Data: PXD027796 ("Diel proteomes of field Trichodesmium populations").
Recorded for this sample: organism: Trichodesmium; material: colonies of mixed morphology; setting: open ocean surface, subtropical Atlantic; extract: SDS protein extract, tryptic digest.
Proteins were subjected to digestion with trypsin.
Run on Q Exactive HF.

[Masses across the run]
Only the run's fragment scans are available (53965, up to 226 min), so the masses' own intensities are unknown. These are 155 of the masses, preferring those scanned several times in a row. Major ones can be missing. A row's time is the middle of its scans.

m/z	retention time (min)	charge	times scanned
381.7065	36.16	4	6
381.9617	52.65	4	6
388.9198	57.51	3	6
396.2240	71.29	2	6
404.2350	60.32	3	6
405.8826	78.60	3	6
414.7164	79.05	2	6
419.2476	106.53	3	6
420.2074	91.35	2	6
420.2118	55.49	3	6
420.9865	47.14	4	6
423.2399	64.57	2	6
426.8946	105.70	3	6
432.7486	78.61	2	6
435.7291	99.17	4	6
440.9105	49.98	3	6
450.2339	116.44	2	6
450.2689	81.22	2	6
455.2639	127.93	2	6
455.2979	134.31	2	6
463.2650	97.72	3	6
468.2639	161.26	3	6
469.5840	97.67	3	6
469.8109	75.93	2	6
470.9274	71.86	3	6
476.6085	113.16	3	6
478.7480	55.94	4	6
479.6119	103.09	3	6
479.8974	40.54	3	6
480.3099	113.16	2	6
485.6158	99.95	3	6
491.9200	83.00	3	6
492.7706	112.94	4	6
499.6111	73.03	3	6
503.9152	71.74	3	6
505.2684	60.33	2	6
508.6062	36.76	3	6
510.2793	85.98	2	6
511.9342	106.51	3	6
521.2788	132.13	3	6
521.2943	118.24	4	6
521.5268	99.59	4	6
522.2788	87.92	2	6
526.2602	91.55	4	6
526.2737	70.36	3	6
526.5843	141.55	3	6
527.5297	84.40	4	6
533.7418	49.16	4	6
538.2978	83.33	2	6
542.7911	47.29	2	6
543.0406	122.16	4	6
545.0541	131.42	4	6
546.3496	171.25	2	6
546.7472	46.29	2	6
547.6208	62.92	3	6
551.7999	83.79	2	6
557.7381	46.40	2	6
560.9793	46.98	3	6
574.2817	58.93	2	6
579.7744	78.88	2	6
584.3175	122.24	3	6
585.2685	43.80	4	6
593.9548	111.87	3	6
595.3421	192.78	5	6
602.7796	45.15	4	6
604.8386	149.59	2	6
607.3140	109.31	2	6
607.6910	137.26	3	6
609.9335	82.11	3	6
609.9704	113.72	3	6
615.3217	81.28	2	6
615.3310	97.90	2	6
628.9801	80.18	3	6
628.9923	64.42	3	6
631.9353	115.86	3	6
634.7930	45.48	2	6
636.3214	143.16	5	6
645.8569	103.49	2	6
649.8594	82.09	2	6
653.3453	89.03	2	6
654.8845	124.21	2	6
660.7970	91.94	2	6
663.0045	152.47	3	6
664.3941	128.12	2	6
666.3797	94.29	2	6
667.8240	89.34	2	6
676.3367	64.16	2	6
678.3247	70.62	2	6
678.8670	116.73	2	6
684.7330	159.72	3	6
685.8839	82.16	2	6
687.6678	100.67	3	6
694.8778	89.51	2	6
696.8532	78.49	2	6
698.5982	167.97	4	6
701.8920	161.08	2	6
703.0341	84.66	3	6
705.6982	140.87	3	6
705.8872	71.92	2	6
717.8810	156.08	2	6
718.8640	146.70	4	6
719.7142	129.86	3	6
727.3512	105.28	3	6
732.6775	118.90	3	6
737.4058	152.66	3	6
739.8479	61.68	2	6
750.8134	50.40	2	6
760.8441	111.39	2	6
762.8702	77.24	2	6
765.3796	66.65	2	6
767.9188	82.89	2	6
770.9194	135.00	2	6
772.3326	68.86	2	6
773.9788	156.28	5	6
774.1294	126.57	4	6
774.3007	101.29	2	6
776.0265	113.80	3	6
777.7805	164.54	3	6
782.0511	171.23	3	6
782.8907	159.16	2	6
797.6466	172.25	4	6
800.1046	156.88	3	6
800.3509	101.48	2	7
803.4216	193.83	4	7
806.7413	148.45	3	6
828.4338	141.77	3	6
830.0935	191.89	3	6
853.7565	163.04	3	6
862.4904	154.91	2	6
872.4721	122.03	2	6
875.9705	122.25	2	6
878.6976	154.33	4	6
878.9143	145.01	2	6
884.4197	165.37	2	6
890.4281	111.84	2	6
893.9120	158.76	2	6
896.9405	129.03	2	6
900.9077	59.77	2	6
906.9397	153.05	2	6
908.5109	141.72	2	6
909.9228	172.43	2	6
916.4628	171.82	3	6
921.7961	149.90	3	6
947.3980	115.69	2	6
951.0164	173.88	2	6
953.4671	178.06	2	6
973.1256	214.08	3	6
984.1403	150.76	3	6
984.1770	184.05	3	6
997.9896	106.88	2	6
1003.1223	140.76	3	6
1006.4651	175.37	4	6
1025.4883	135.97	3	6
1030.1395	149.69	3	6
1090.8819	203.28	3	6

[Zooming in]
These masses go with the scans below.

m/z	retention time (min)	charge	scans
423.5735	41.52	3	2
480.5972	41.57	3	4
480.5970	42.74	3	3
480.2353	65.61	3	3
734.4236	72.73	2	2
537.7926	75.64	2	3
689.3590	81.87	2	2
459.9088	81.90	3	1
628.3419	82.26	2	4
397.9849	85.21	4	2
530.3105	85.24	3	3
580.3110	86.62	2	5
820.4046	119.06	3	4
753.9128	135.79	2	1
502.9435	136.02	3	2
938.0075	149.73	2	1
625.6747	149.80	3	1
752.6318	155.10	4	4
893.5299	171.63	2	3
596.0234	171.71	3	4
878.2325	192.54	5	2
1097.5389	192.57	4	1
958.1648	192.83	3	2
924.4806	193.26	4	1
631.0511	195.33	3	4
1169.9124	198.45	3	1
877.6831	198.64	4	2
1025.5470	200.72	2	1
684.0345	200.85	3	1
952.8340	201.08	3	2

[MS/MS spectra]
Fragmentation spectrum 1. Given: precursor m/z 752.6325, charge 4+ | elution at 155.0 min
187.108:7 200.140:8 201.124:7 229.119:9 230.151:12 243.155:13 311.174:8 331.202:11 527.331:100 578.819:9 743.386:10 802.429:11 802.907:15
Ranking:
1. TKTPTLDEFGSNLTQM[+15.9949]ASEGKLDPVVGR 0.60
Ions assigned:
  527.331 y5
  578.819 y11^2
  230.151 b2
  331.202 b3
  743.386 y14-17^2
  201.124 internal LD-28
  229.119 internal LD

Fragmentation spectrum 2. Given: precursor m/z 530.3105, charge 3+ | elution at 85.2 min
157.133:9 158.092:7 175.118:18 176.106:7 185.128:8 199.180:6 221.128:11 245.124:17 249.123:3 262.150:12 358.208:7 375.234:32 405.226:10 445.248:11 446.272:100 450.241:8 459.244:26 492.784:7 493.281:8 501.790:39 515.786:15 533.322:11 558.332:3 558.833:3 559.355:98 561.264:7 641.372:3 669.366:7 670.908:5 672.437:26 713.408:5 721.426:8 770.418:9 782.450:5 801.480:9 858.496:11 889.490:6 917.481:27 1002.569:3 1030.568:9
Ranking:
1. FTRKPTGEILAISR 0.99
Ions assigned:
  175.118 y1
  262.150 y2
  375.234 y3
  446.272 y4
  559.355 y5
  672.437 y6
  801.480 y7
  858.496 y8
  670.908 y12^2
  721.426 y13^2
  249.123 b2
  405.226 b3
  533.322 b4
  917.481 b8
  459.244 b8^2
  1030.568 b9
  515.786 b9^2
  158.092 y1-17
  245.124 y2-17
  358.208 y3-17
  713.408 b6-18
  450.241 b8-18^2
  221.128 a2
  889.490 a8
  1002.569 a9
  157.133 internal LA-28
  185.128 internal LA

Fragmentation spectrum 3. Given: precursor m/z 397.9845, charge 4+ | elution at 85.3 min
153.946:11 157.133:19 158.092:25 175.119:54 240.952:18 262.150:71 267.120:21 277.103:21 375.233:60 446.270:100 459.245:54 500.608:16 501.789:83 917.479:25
Same neutral mass as scan 2, at another charge and at about the same time. The peaks in common include that scan's b8, b8^2, y1, y2, y3 and y4.
Ranking:
1. FTRKPTGEILAISR 0.90
Ions assigned:
  175.119 y1
  262.150 y2
  375.233 y3
  446.270 y4
  917.479 b8
  459.245 b8^2
  158.092 y1-17

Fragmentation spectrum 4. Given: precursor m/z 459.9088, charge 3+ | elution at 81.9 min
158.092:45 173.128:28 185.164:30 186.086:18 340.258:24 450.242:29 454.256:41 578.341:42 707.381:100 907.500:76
Ranking:
1. NAGEVSLEFRQK 0.90
Ions assigned:
  578.341 y4
  707.381 y5
  907.500 y7
  454.256 y7^2
  186.086 b2
  158.092 a2

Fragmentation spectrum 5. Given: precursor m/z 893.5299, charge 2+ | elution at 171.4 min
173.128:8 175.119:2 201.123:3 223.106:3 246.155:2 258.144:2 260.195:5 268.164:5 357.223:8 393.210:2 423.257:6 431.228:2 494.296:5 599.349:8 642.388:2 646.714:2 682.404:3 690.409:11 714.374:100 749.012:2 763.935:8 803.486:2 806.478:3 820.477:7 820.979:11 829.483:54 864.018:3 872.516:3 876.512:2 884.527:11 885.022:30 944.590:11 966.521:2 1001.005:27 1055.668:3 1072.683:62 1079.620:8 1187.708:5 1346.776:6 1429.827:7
Ranking:
1. SLRLEDLRIPVAYLK 0.99
Ions assigned:
  260.195 y2
  423.257 y3
  494.296 y4
  690.409 y6
  1072.683 y9
  1187.708 y10
  1429.827 y12
  201.123 b2
  357.223 b3
  599.349 b5
  714.374 b6
  682.404 b12^2
  763.935 b13^2
  820.477 b14^2
  1079.620 b9-17
  1346.776 b12-17
  173.128 a2
  884.527 precursor-18^2
  885.022 precursor-17^2
  268.164 internal PVA
  431.228 internal PVAY
  820.979 b14^2 isotope

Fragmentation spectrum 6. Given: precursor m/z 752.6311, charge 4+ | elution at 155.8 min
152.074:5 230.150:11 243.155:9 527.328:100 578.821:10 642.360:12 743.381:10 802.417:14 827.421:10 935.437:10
Ranking:
1. TKTPTLDEFGSNLTQM[+15.9949]ASEGKLDPVVGR 0.60
Ions assigned:
  527.328 y5
  642.360 y6
  578.821 y11^2
  802.417 y15^2
  230.150 b2
  743.381 y14-17^2

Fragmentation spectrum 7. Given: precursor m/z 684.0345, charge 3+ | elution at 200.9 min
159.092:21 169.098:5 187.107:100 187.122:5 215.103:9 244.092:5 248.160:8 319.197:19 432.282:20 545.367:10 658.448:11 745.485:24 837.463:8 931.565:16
Ranking:
1. DVYNEGEKLAWSIIIATK 0.90
Ions assigned:
  248.160 y2
  319.197 y3
  432.282 y4
  545.367 y5
  658.448 y6
  745.485 y7
  931.565 y8
  215.103 b2
  187.107 a2
  244.092 internal NE
  159.092 immonium W

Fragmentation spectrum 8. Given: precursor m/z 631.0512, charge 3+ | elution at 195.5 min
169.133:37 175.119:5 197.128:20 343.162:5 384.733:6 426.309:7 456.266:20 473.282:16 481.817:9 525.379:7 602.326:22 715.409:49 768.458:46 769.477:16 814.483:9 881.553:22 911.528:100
Ranking:
1. KIALVQDLVPVLEQVAR 0.99
Ions assigned:
  175.119 y1
  473.282 y4
  602.326 y5
  715.409 y6
  814.483 y7
  911.528 y8
  456.266 y8^2
  426.309 b4
  525.379 b5
  768.458 b7
  384.733 b7^2
  881.553 b8
  169.133 internal VP-28
  197.128 internal VP
  343.162 internal VQD

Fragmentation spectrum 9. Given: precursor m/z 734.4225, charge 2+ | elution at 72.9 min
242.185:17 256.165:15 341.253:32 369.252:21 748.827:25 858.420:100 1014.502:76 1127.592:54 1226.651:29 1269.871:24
Ranking:
1. IKVIGVGGGGGNAVNR 0.90
Ions assigned:
  858.420 y10
  1014.502 y12
  1127.592 y13
  1226.651 y14
  242.185 b2
  341.253 b3

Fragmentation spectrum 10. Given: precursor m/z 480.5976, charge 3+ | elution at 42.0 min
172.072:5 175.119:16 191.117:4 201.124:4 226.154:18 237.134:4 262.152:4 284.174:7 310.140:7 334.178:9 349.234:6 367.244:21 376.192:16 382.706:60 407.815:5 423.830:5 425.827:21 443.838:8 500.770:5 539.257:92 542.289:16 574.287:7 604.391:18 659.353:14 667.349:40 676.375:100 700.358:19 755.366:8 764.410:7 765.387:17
Ranking:
1. RPIPPDPKYNSR 0.99
Ions assigned:
  175.119 y1
  262.152 y2
  376.192 y3
  539.257 y4
  667.349 y5
  334.178 y5^2
  764.410 y6
  382.706 y6^2
  367.244 b3
  676.375 b6
  237.134 b2-17
  349.234 b3-18
  659.353 b6-17
  226.154 internal PK
  310.140 internal PPD

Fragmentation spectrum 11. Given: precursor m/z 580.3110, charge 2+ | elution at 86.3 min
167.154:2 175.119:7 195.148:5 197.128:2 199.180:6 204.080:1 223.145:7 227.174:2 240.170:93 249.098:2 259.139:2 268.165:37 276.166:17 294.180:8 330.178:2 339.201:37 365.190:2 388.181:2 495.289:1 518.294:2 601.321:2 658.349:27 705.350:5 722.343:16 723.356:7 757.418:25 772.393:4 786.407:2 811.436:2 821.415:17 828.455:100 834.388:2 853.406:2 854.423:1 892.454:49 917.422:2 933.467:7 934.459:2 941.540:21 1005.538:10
Ranking:
1. [+57.0215]-PIAVGM[+15.9949]IETR 0.90
Ions assigned:
  175.119 y1
  276.166 y2
  518.294 y4
  722.343 y6
  821.415 y7
  892.454 y8
  1005.538 y9
  268.165 b2
  339.201 b3
  495.289 b5
  259.139 y2-17
  388.181 y3-17
  658.349 y6-64
  757.418 y7-64
  828.455 y8-64
  941.540 y9-64
  240.170 a2

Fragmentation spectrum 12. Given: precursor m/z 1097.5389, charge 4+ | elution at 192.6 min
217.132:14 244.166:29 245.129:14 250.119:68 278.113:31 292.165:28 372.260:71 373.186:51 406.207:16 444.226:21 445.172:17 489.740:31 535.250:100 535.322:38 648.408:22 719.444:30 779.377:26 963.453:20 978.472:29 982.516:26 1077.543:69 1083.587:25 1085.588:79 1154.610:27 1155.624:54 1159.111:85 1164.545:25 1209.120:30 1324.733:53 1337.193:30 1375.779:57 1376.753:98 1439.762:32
Ranking:
1. NYKEPFQAVSSSM[+15.9949]TEDAAVFGGLKNM[+15.9949]IDGLANSYALYKPK 0.90
Ions assigned:
  244.166 y2
  372.260 y3
  535.322 y4
  648.408 y5
  719.444 y6
  1083.587 y9
  1154.610 y10
  1324.733 y12
  1439.762 y13
  278.113 b2
  406.207 b3
  535.250 b4
  779.377 b6
  978.472 b8
  489.740 b8^2
  1077.543 b9
  250.119 a2
  217.132 internal PF-28
  245.129 internal PF
  292.165 internal YK
  373.186 internal PFQ
  444.226 internal PFQA

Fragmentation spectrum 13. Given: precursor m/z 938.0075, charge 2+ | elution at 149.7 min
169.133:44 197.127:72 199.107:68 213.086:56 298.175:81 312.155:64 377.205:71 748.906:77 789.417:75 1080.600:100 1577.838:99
Ranking:
1. VPTPDVSVVDLTFKTEK 0.90
Ions assigned:
  377.205 y3
  1080.600 y9
  1577.838 y14
  789.417 y14^2
  197.127 b2
  298.175 b3
  169.133 a2
  199.107 internal PT
  213.086 internal PD
  312.155 internal PDV

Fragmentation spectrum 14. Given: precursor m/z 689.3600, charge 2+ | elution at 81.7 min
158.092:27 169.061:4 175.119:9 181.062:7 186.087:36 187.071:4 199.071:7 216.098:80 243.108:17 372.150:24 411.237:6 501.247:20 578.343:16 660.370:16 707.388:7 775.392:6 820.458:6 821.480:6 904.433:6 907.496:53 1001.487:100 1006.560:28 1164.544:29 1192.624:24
The same neutral mass as scan 4, at another charge and at about the same time. Recurring here: scan 4's b2, y4, y5 and y7.
Ranking:
1. NAGEVSLEFRQK 0.99
Ions assigned:
  578.343 y4
  707.388 y5
  820.458 y6
  907.496 y7
  1006.560 y8
  1192.624 y10
  186.087 b2
  243.108 b3
  372.150 b4
  169.061 b2-17
  158.092 a2
  187.071 internal GE

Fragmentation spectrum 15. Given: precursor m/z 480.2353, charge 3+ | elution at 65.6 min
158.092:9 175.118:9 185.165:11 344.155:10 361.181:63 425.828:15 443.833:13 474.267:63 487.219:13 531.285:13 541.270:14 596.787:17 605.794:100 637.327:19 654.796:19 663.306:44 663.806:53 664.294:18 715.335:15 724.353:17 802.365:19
Ranking:
1. IDTRNDSYLGRE 0.99
Ions assigned:
  361.181 y3
  474.267 y4
  637.327 y5
  724.353 y6
  605.794 y10^2
  663.306 y11^2
  715.335 b6
  802.365 b7
  344.155 y3-17
  596.787 y10-18^2
  654.796 y11-17^2
  663.806 y11^2 isotope

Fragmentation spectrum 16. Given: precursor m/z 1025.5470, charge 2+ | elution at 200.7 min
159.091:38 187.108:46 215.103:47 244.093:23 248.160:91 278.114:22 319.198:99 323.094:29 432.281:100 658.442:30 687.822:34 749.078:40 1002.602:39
The same neutral mass as scan 7, at another charge and at about the same time. Recurring here: scan 7's b2, y2, y3 and y4.
Ranking:
1. DVYNEGEKLAWSIIIATK 0.90
Ions assigned:
  248.160 y2
  319.198 y3
  432.281 y4
  1002.602 y9
  215.103 b2
  687.822 b12-18^2
  187.108 a2
  244.093 internal NE
  278.114 internal YN
  159.091 immonium W

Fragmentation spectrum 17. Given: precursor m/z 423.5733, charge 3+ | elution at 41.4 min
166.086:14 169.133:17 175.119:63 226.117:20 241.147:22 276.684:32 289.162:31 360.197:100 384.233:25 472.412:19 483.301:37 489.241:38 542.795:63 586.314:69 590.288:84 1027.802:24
Ranking:
1. VQRVPVTEAGGR 0.99
Ions assigned:
  175.119 y1
  289.162 y3
  360.197 y4
  489.241 y5
  590.288 y6
  384.233 b3
  483.301 b4

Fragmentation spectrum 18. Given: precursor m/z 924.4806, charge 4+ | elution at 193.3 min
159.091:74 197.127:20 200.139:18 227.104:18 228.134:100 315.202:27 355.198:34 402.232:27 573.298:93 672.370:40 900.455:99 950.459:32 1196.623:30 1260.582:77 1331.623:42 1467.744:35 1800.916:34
Ranking:
1. VQAEIVAGKTPSEAWLTIPEKLAFYDYVGNSPAK as its M+2 isotope 0.55
Ions assigned:
  315.202 y3
  402.232 y4
  573.298 y6
  672.370 y7
  950.459 y9
  1260.582 y11
  1331.623 y12
  228.134 b2
  200.139 a2
  227.104 internal PE
  355.198 internal PEK
  159.091 immonium W

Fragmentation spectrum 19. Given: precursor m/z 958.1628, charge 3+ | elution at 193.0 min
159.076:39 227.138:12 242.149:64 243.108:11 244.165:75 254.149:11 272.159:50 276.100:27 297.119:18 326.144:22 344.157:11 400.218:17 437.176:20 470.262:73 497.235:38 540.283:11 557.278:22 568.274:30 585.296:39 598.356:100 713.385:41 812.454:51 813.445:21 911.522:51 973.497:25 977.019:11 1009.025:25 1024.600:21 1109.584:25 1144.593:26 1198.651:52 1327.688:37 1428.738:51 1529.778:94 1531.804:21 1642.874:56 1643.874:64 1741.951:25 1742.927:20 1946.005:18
Ranking:
1. SALQNAASIAGM[+15.9949]VLTTEC[+57.0215]IIVDKPEPK 0.99
Ions assigned:
  244.165 y2
  470.262 y4
  598.356 y5
  713.385 y6
  812.454 y7
  1198.651 y10
  1327.688 y11
  1428.738 y12
  1529.778 y13
  1642.874 y14
  1741.951 y15
  1946.005 y17
  973.497 y17^2
  1009.025 y18^2
  1144.593 y21^2
  159.076 b2
  272.159 b3
  400.218 b4
  585.296 b6
  227.138 y2-17
  977.019 y18-64^2
  254.149 b3-18
  497.235 b5-17
  568.274 b6-17
  242.149 internal LQ
  243.108 internal QN
  276.100 internal AGM[+15.9949]
  344.157 internal NAAS
  1643.874 y14 isotope

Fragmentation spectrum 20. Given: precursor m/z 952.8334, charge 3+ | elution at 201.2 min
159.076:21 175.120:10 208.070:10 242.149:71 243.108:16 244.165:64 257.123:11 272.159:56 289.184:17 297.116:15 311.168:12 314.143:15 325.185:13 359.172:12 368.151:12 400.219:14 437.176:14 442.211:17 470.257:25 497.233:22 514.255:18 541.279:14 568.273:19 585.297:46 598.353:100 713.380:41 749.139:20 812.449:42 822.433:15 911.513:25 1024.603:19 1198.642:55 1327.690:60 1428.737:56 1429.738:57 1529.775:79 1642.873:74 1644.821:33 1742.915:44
Against scan 19, the neutral mass is about 15.99 Da lighter. Recurring here: that scan's b6, y2, y4, y5, y6, y7, y10 and y14.
Ranking:
1. SALQNAASIAGMVLTTEC[+57.0215]IIVDKPEPK 0.99
Ions assigned:
  244.165 y2
  470.257 y4
  598.353 y5
  713.380 y6
  812.449 y7
  1198.642 y10
  1642.873 y14
  159.076 b2
  272.159 b3
  400.219 b4
  514.255 b5
  585.297 b6
  1327.690 b14
  1428.737 b15
  1529.775 b16
  497.233 b5-17
  568.273 b6-17
  242.149 internal LQ
  243.108 internal QN
  257.123 internal NAA
  314.143 internal QNA
  359.172 internal AGMV
  1429.738 b15 isotope

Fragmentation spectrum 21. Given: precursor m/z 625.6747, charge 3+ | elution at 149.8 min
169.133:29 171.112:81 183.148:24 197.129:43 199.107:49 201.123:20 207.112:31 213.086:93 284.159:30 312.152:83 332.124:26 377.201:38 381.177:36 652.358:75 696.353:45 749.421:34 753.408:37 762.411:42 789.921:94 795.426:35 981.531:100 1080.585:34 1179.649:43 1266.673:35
The same neutral mass as scan 13, in a different charge state and at about the same time. Recurring here: that scan's b2, y3 and y9.
Ranking:
1. VPTPDVSVVDLTFKTEK 0.99
Ions assigned:
  377.201 y3
  652.358 y5
  753.408 y6
  981.531 y8
  1080.585 y9
  1179.649 y10
  1266.673 y11
  197.129 b2
  696.353 b7
  795.426 b8
  169.133 a2
  171.112 internal PT-28
  199.107 internal PT
  213.086 internal PD
  312.152 internal PDV

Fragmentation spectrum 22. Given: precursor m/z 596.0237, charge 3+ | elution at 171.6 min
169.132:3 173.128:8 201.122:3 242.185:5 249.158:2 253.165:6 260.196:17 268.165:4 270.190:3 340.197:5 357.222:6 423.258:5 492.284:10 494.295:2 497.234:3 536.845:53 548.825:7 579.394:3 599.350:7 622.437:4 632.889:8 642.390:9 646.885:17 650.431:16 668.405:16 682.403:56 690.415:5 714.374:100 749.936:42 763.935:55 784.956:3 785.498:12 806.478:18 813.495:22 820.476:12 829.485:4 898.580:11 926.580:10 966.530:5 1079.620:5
The same neutral mass as scan 5, at another charge and at about the same time. Recurring here: that scan's b6, b12^2, b13^2, b14^2, y2, y3, y4 and y6.
Ranking:
1. SLRLEDLRIPVAYLK 0.99
Ions assigned:
  260.196 y2
  423.258 y3
  494.295 y4
  690.415 y6
  536.845 y9^2
  201.122 b2
  357.222 b3
  599.350 b5
  714.374 b6
  492.284 b8^2
  548.825 b9^2
  646.885 b11^2
  682.403 b12^2
  763.935 b13^2
  820.476 b14^2
  242.185 y2-18
  784.956 y13-17^2
  340.197 b3-17
  966.530 b8-17
  1079.620 b9-17
  173.128 a2
  268.165 internal PVA
  270.190 internal LR

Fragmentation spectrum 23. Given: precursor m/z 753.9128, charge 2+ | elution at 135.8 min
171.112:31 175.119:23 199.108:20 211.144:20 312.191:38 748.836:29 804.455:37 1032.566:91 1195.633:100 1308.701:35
Ranking:
1. TPLYDLSTELKAR 0.90
Ions assigned:
  175.119 y1
  804.455 y7
  1032.566 y9
  1195.633 y10
  1308.701 y11
  199.108 b2
  312.191 b3
  171.112 a2
  211.144 internal PL

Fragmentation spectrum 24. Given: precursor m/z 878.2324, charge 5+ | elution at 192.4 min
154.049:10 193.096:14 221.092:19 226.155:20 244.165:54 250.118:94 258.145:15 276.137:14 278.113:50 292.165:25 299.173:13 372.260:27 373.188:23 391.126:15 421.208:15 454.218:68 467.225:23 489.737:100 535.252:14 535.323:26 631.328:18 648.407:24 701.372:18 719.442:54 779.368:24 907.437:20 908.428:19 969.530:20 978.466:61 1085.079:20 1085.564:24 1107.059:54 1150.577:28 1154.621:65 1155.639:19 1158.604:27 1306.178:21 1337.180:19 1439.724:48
Same neutral mass as scan 12, at another charge and at about the same time. Shared peaks include scan 12's b8, b8^2, y2, y3, y4, y5, y6 and y10.
Ranking:
1. NYKEPFQAVSSSM[+15.9949]TEDAAVFGGLKNM[+15.9949]IDGLANSYALYKPK 0.90
Ions assigned:
  244.165 y2
  372.260 y3
  535.323 y4
  648.407 y5
  719.442 y6
  1154.621 y10
  1085.079 y20^2
  1158.604 y21^2
  278.113 b2
  535.252 b4
  779.368 b6
  907.437 b7
  454.218 b7^2
  978.466 b8
  489.737 b8^2
  226.155 y2-18
  250.118 a2
  258.145 internal KE
  292.165 internal YK
  299.173 internal QAV
  373.188 internal PFQ
  421.208 internal YKE

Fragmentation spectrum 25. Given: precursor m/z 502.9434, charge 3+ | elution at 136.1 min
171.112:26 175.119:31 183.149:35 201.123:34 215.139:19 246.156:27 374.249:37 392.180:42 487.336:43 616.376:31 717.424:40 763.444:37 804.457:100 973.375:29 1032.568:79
The same neutral mass as scan 23, in a different charge state and at about the same time. Recurring here: scan 23's y1, y7 and y9.
Ranking:
1. TPLYDLSTELKAR 0.98
Ions assigned:
  175.119 y1
  246.156 y2
  374.249 y3
  487.336 y4
  616.376 y5
  717.424 y6
  804.457 y7
  1032.568 y9
  171.112 a2
  201.123 internal LS
  392.180 internal LYD

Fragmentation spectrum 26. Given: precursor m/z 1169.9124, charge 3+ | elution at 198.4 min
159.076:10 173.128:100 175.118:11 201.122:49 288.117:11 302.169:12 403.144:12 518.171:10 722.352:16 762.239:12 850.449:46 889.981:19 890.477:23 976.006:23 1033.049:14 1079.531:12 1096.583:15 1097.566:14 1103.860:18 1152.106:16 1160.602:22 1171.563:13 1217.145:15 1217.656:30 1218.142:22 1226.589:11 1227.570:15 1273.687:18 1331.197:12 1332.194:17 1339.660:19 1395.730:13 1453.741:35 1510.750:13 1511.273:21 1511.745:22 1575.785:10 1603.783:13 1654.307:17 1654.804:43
Ranking:
1. TVTGEDDEDLIQQIGDRAVILFNDKAQGYQR 0.99
Ions assigned:
  175.118 y1
  722.352 y6
  850.449 y7
  1226.589 y10
  1339.660 y11
  889.981 y15^2
  976.006 y17^2
  1096.583 y19^2
  1160.602 y20^2
  1217.145 y21^2
  1273.687 y22^2
  1331.197 y23^2
  1395.730 y24^2
  1510.750 y26^2
  1603.783 y28^2
  1654.307 y29^2
  201.122 b2
  302.169 b3
  1152.106 y20-17^2
  173.128 a2
  159.076 internal TG
  288.117 internal TGE
  403.144 internal TGED
  890.477 y15^2 isotope
  1217.656 y21^2 isotope
  1654.804 y29^2 isotope

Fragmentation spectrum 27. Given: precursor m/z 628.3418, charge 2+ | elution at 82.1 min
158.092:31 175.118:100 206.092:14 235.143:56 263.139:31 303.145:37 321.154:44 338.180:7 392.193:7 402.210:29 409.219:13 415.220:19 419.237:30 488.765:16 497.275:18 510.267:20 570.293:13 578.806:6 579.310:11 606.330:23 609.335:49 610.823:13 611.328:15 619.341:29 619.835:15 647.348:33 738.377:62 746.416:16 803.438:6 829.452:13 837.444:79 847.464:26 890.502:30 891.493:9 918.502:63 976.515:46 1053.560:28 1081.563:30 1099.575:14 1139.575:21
Ranking:
1. VYRVEVTAYR 0.99
Ions assigned:
  175.118 y1
  338.180 y2
  409.219 y3
  510.267 y4
  609.335 y5
  738.377 y6
  837.444 y7
  497.275 y8^2
  578.806 y9^2
  263.139 b2
  419.237 b3
  647.348 b5
  746.416 b6
  847.464 b7
  918.502 b8
  1081.563 b9
  158.092 y1-17
  321.154 y2-17
  392.193 y3-17
  976.515 y8-17
  488.765 y8-17^2
  1139.575 y9-17
  570.293 y9-17^2
  402.210 b3-17
  829.452 b7-18
  235.143 a2
  890.502 a8
  619.341 precursor-18^2
  619.835 precursor-17^2

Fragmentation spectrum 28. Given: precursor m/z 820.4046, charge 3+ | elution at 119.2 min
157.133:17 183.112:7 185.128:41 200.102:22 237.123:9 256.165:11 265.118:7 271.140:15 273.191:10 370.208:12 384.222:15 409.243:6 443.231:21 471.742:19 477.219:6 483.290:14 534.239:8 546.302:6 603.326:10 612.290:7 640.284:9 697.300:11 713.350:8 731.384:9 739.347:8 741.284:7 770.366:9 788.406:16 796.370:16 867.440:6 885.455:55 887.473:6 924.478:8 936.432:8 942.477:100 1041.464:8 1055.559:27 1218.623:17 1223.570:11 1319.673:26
Ranking:
1. IAAQVDDGPC[+71.0371]VTYIGPGGAGHYVK 0.70
Ions assigned:
  409.243 y3
  546.302 y4
  603.326 y5
  731.384 y7
  788.406 y8
  885.455 y9
  443.231 y9^2
  942.477 y10
  471.742 y10^2
  1055.559 y11
  1218.623 y12
  1319.673 y13
  185.128 b2
  256.165 b3
  384.222 b4
  483.290 b5
  713.350 b7
  770.366 b8
  1041.464 b10
  1223.570 b12-18
  157.133 a2
  200.102 internal AQ
  237.123 internal TY-28
  265.118 internal TY
  271.140 internal AAQ
  370.208 internal AAQV
  477.219 internal PGGAGH

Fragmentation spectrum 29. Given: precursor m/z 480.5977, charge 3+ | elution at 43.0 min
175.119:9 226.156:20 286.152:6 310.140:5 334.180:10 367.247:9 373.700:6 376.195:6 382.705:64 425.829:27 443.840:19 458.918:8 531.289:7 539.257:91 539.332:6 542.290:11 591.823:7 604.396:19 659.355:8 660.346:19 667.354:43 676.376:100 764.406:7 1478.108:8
Same precursor as scan 10. The peaks in common include that scan's b6, y1, y3, y4, y5, y5^2, y6 and y6^2.
Ranking:
1. RPIPPDPKYNSR 0.99
Ions assigned:
  175.119 y1
  376.195 y3
  539.257 y4
  667.354 y5
  334.180 y5^2
  764.406 y6
  382.705 y6^2
  367.247 b3
  676.376 b6
  373.700 y6-18^2
  659.355 b6-17
  226.156 internal PK
  310.140 internal PPD

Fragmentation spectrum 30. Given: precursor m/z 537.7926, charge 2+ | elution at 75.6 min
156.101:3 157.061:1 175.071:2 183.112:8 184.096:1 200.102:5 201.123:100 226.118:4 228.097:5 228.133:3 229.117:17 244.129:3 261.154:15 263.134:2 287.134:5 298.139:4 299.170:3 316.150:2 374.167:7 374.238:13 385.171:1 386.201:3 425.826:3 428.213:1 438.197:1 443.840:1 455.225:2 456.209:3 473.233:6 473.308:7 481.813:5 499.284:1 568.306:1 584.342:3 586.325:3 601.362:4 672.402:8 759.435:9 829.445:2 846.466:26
Ranking:
1. DLSSAQVLNK 0.99
Ions assigned:
  261.154 y2
  374.238 y3
  473.308 y4
  601.362 y5
  672.402 y6
  759.435 y7
  846.466 y8
  229.117 b2
  316.150 b3
  244.129 y2-17
  584.342 y5-17
  829.445 y8-17
  298.139 b3-18
  385.171 b4-18
  456.209 b5-18
  201.123 a2
  157.061 internal SS-18
  175.071 internal SS
  200.102 internal AQ
  228.133 internal QV
  287.134 internal SAQ
  299.170 internal AQV
  374.167 internal SSAQ
  386.201 internal SAQV

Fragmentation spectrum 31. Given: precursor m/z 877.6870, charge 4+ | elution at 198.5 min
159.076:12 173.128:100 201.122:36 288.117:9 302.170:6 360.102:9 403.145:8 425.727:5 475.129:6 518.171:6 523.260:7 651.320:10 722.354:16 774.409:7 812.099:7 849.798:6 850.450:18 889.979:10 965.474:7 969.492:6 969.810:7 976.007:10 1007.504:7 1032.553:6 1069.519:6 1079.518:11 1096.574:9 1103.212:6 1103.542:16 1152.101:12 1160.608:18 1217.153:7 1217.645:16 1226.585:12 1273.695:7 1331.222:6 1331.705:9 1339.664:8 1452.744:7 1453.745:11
The same neutral mass as scan 26, in a different charge state and at about the same time. Recurring here: scan 26's y11, y15^2, y17^2, y19^2, y20^2, y21^2, y22^2 and y23^2.
Ranking:
1. TVTGEDDEDLIQQIGDRAVILFNDKAQGYQR 0.99
Ions assigned:
  523.260 y4
  651.320 y5
  722.354 y6
  850.450 y7
  425.727 y7^2
  965.474 y8
  1079.518 y9
  1226.585 y10
  1339.664 y11
  1452.744 y12
  889.979 y15^2
  976.007 y17^2
  1032.553 y18^2
  1096.574 y19^2
  1160.608 y20^2
  1217.153 y21^2
  1273.695 y22^2
  1331.222 y23^2
  1007.504 y26^3
  1069.519 y28^3
  1103.212 y29^3
  201.122 b2
  302.170 b3
  1152.101 y20-17^2
  173.128 a2
  159.076 internal TG
  288.117 internal TGE
  360.102 internal EDD
  403.145 internal TGED
  475.129 internal DDED
  1103.542 y29^3 isotope
  1217.645 y21^2 isotope
  1453.745 y12 isotope

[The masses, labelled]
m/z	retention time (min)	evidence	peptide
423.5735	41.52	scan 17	VQRVPVTEAGGR
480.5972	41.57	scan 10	RPIPPDPKYNSR
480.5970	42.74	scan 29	RPIPPDPKYNSR
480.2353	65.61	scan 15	IDTRNDSYLGRE
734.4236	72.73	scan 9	IKVIGVGGGGGNAVNR
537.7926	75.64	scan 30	DLSSAQVLNK
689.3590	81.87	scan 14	NAGEVSLEFRQK
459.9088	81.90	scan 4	NAGEVSLEFRQK
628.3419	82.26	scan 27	VYRVEVTAYR
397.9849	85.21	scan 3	FTRKPTGEILAISR
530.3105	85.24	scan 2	FTRKPTGEILAISR
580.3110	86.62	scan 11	[+57.0215]-PIAVGM[+15.9949]IETR
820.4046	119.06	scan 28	IAAQVDDGPC[+71.0371]VTYIGPGGAGHYVK (uncertain)
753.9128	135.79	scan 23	TPLYDLSTELKAR
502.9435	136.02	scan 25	TPLYDLSTELKAR
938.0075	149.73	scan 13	VPTPDVSVVDLTFKTEK
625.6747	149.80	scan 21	VPTPDVSVVDLTFKTEK
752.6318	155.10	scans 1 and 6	TKTPTLDEFGSNLTQM[+15.9949]ASEGKLDPVVGR (uncertain)
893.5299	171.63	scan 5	SLRLEDLRIPVAYLK
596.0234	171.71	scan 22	SLRLEDLRIPVAYLK
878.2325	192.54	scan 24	NYKEPFQAVSSSM[+15.9949]TEDAAVFGGLKNM[+15.9949]IDGLANSYALYKPK
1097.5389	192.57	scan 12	NYKEPFQAVSSSM[+15.9949]TEDAAVFGGLKNM[+15.9949]IDGLANSYALYKPK
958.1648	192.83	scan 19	SALQNAASIAGM[+15.9949]VLTTEC[+57.0215]IIVDKPEPK
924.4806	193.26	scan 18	VQAEIVAGKTPSEAWLTIPEKLAFYDYVGNSPAK as its M+2 isotope (uncertain)
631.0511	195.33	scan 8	KIALVQDLVPVLEQVAR
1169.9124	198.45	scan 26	TVTGEDDEDLIQQIGDRAVILFNDKAQGYQR
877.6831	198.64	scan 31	TVTGEDDEDLIQQIGDRAVILFNDKAQGYQR
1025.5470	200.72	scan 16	DVYNEGEKLAWSIIIATK
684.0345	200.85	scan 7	DVYNEGEKLAWSIIIATK
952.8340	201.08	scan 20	SALQNAASIAGMVLTTEC[+57.0215]IIVDKPEPK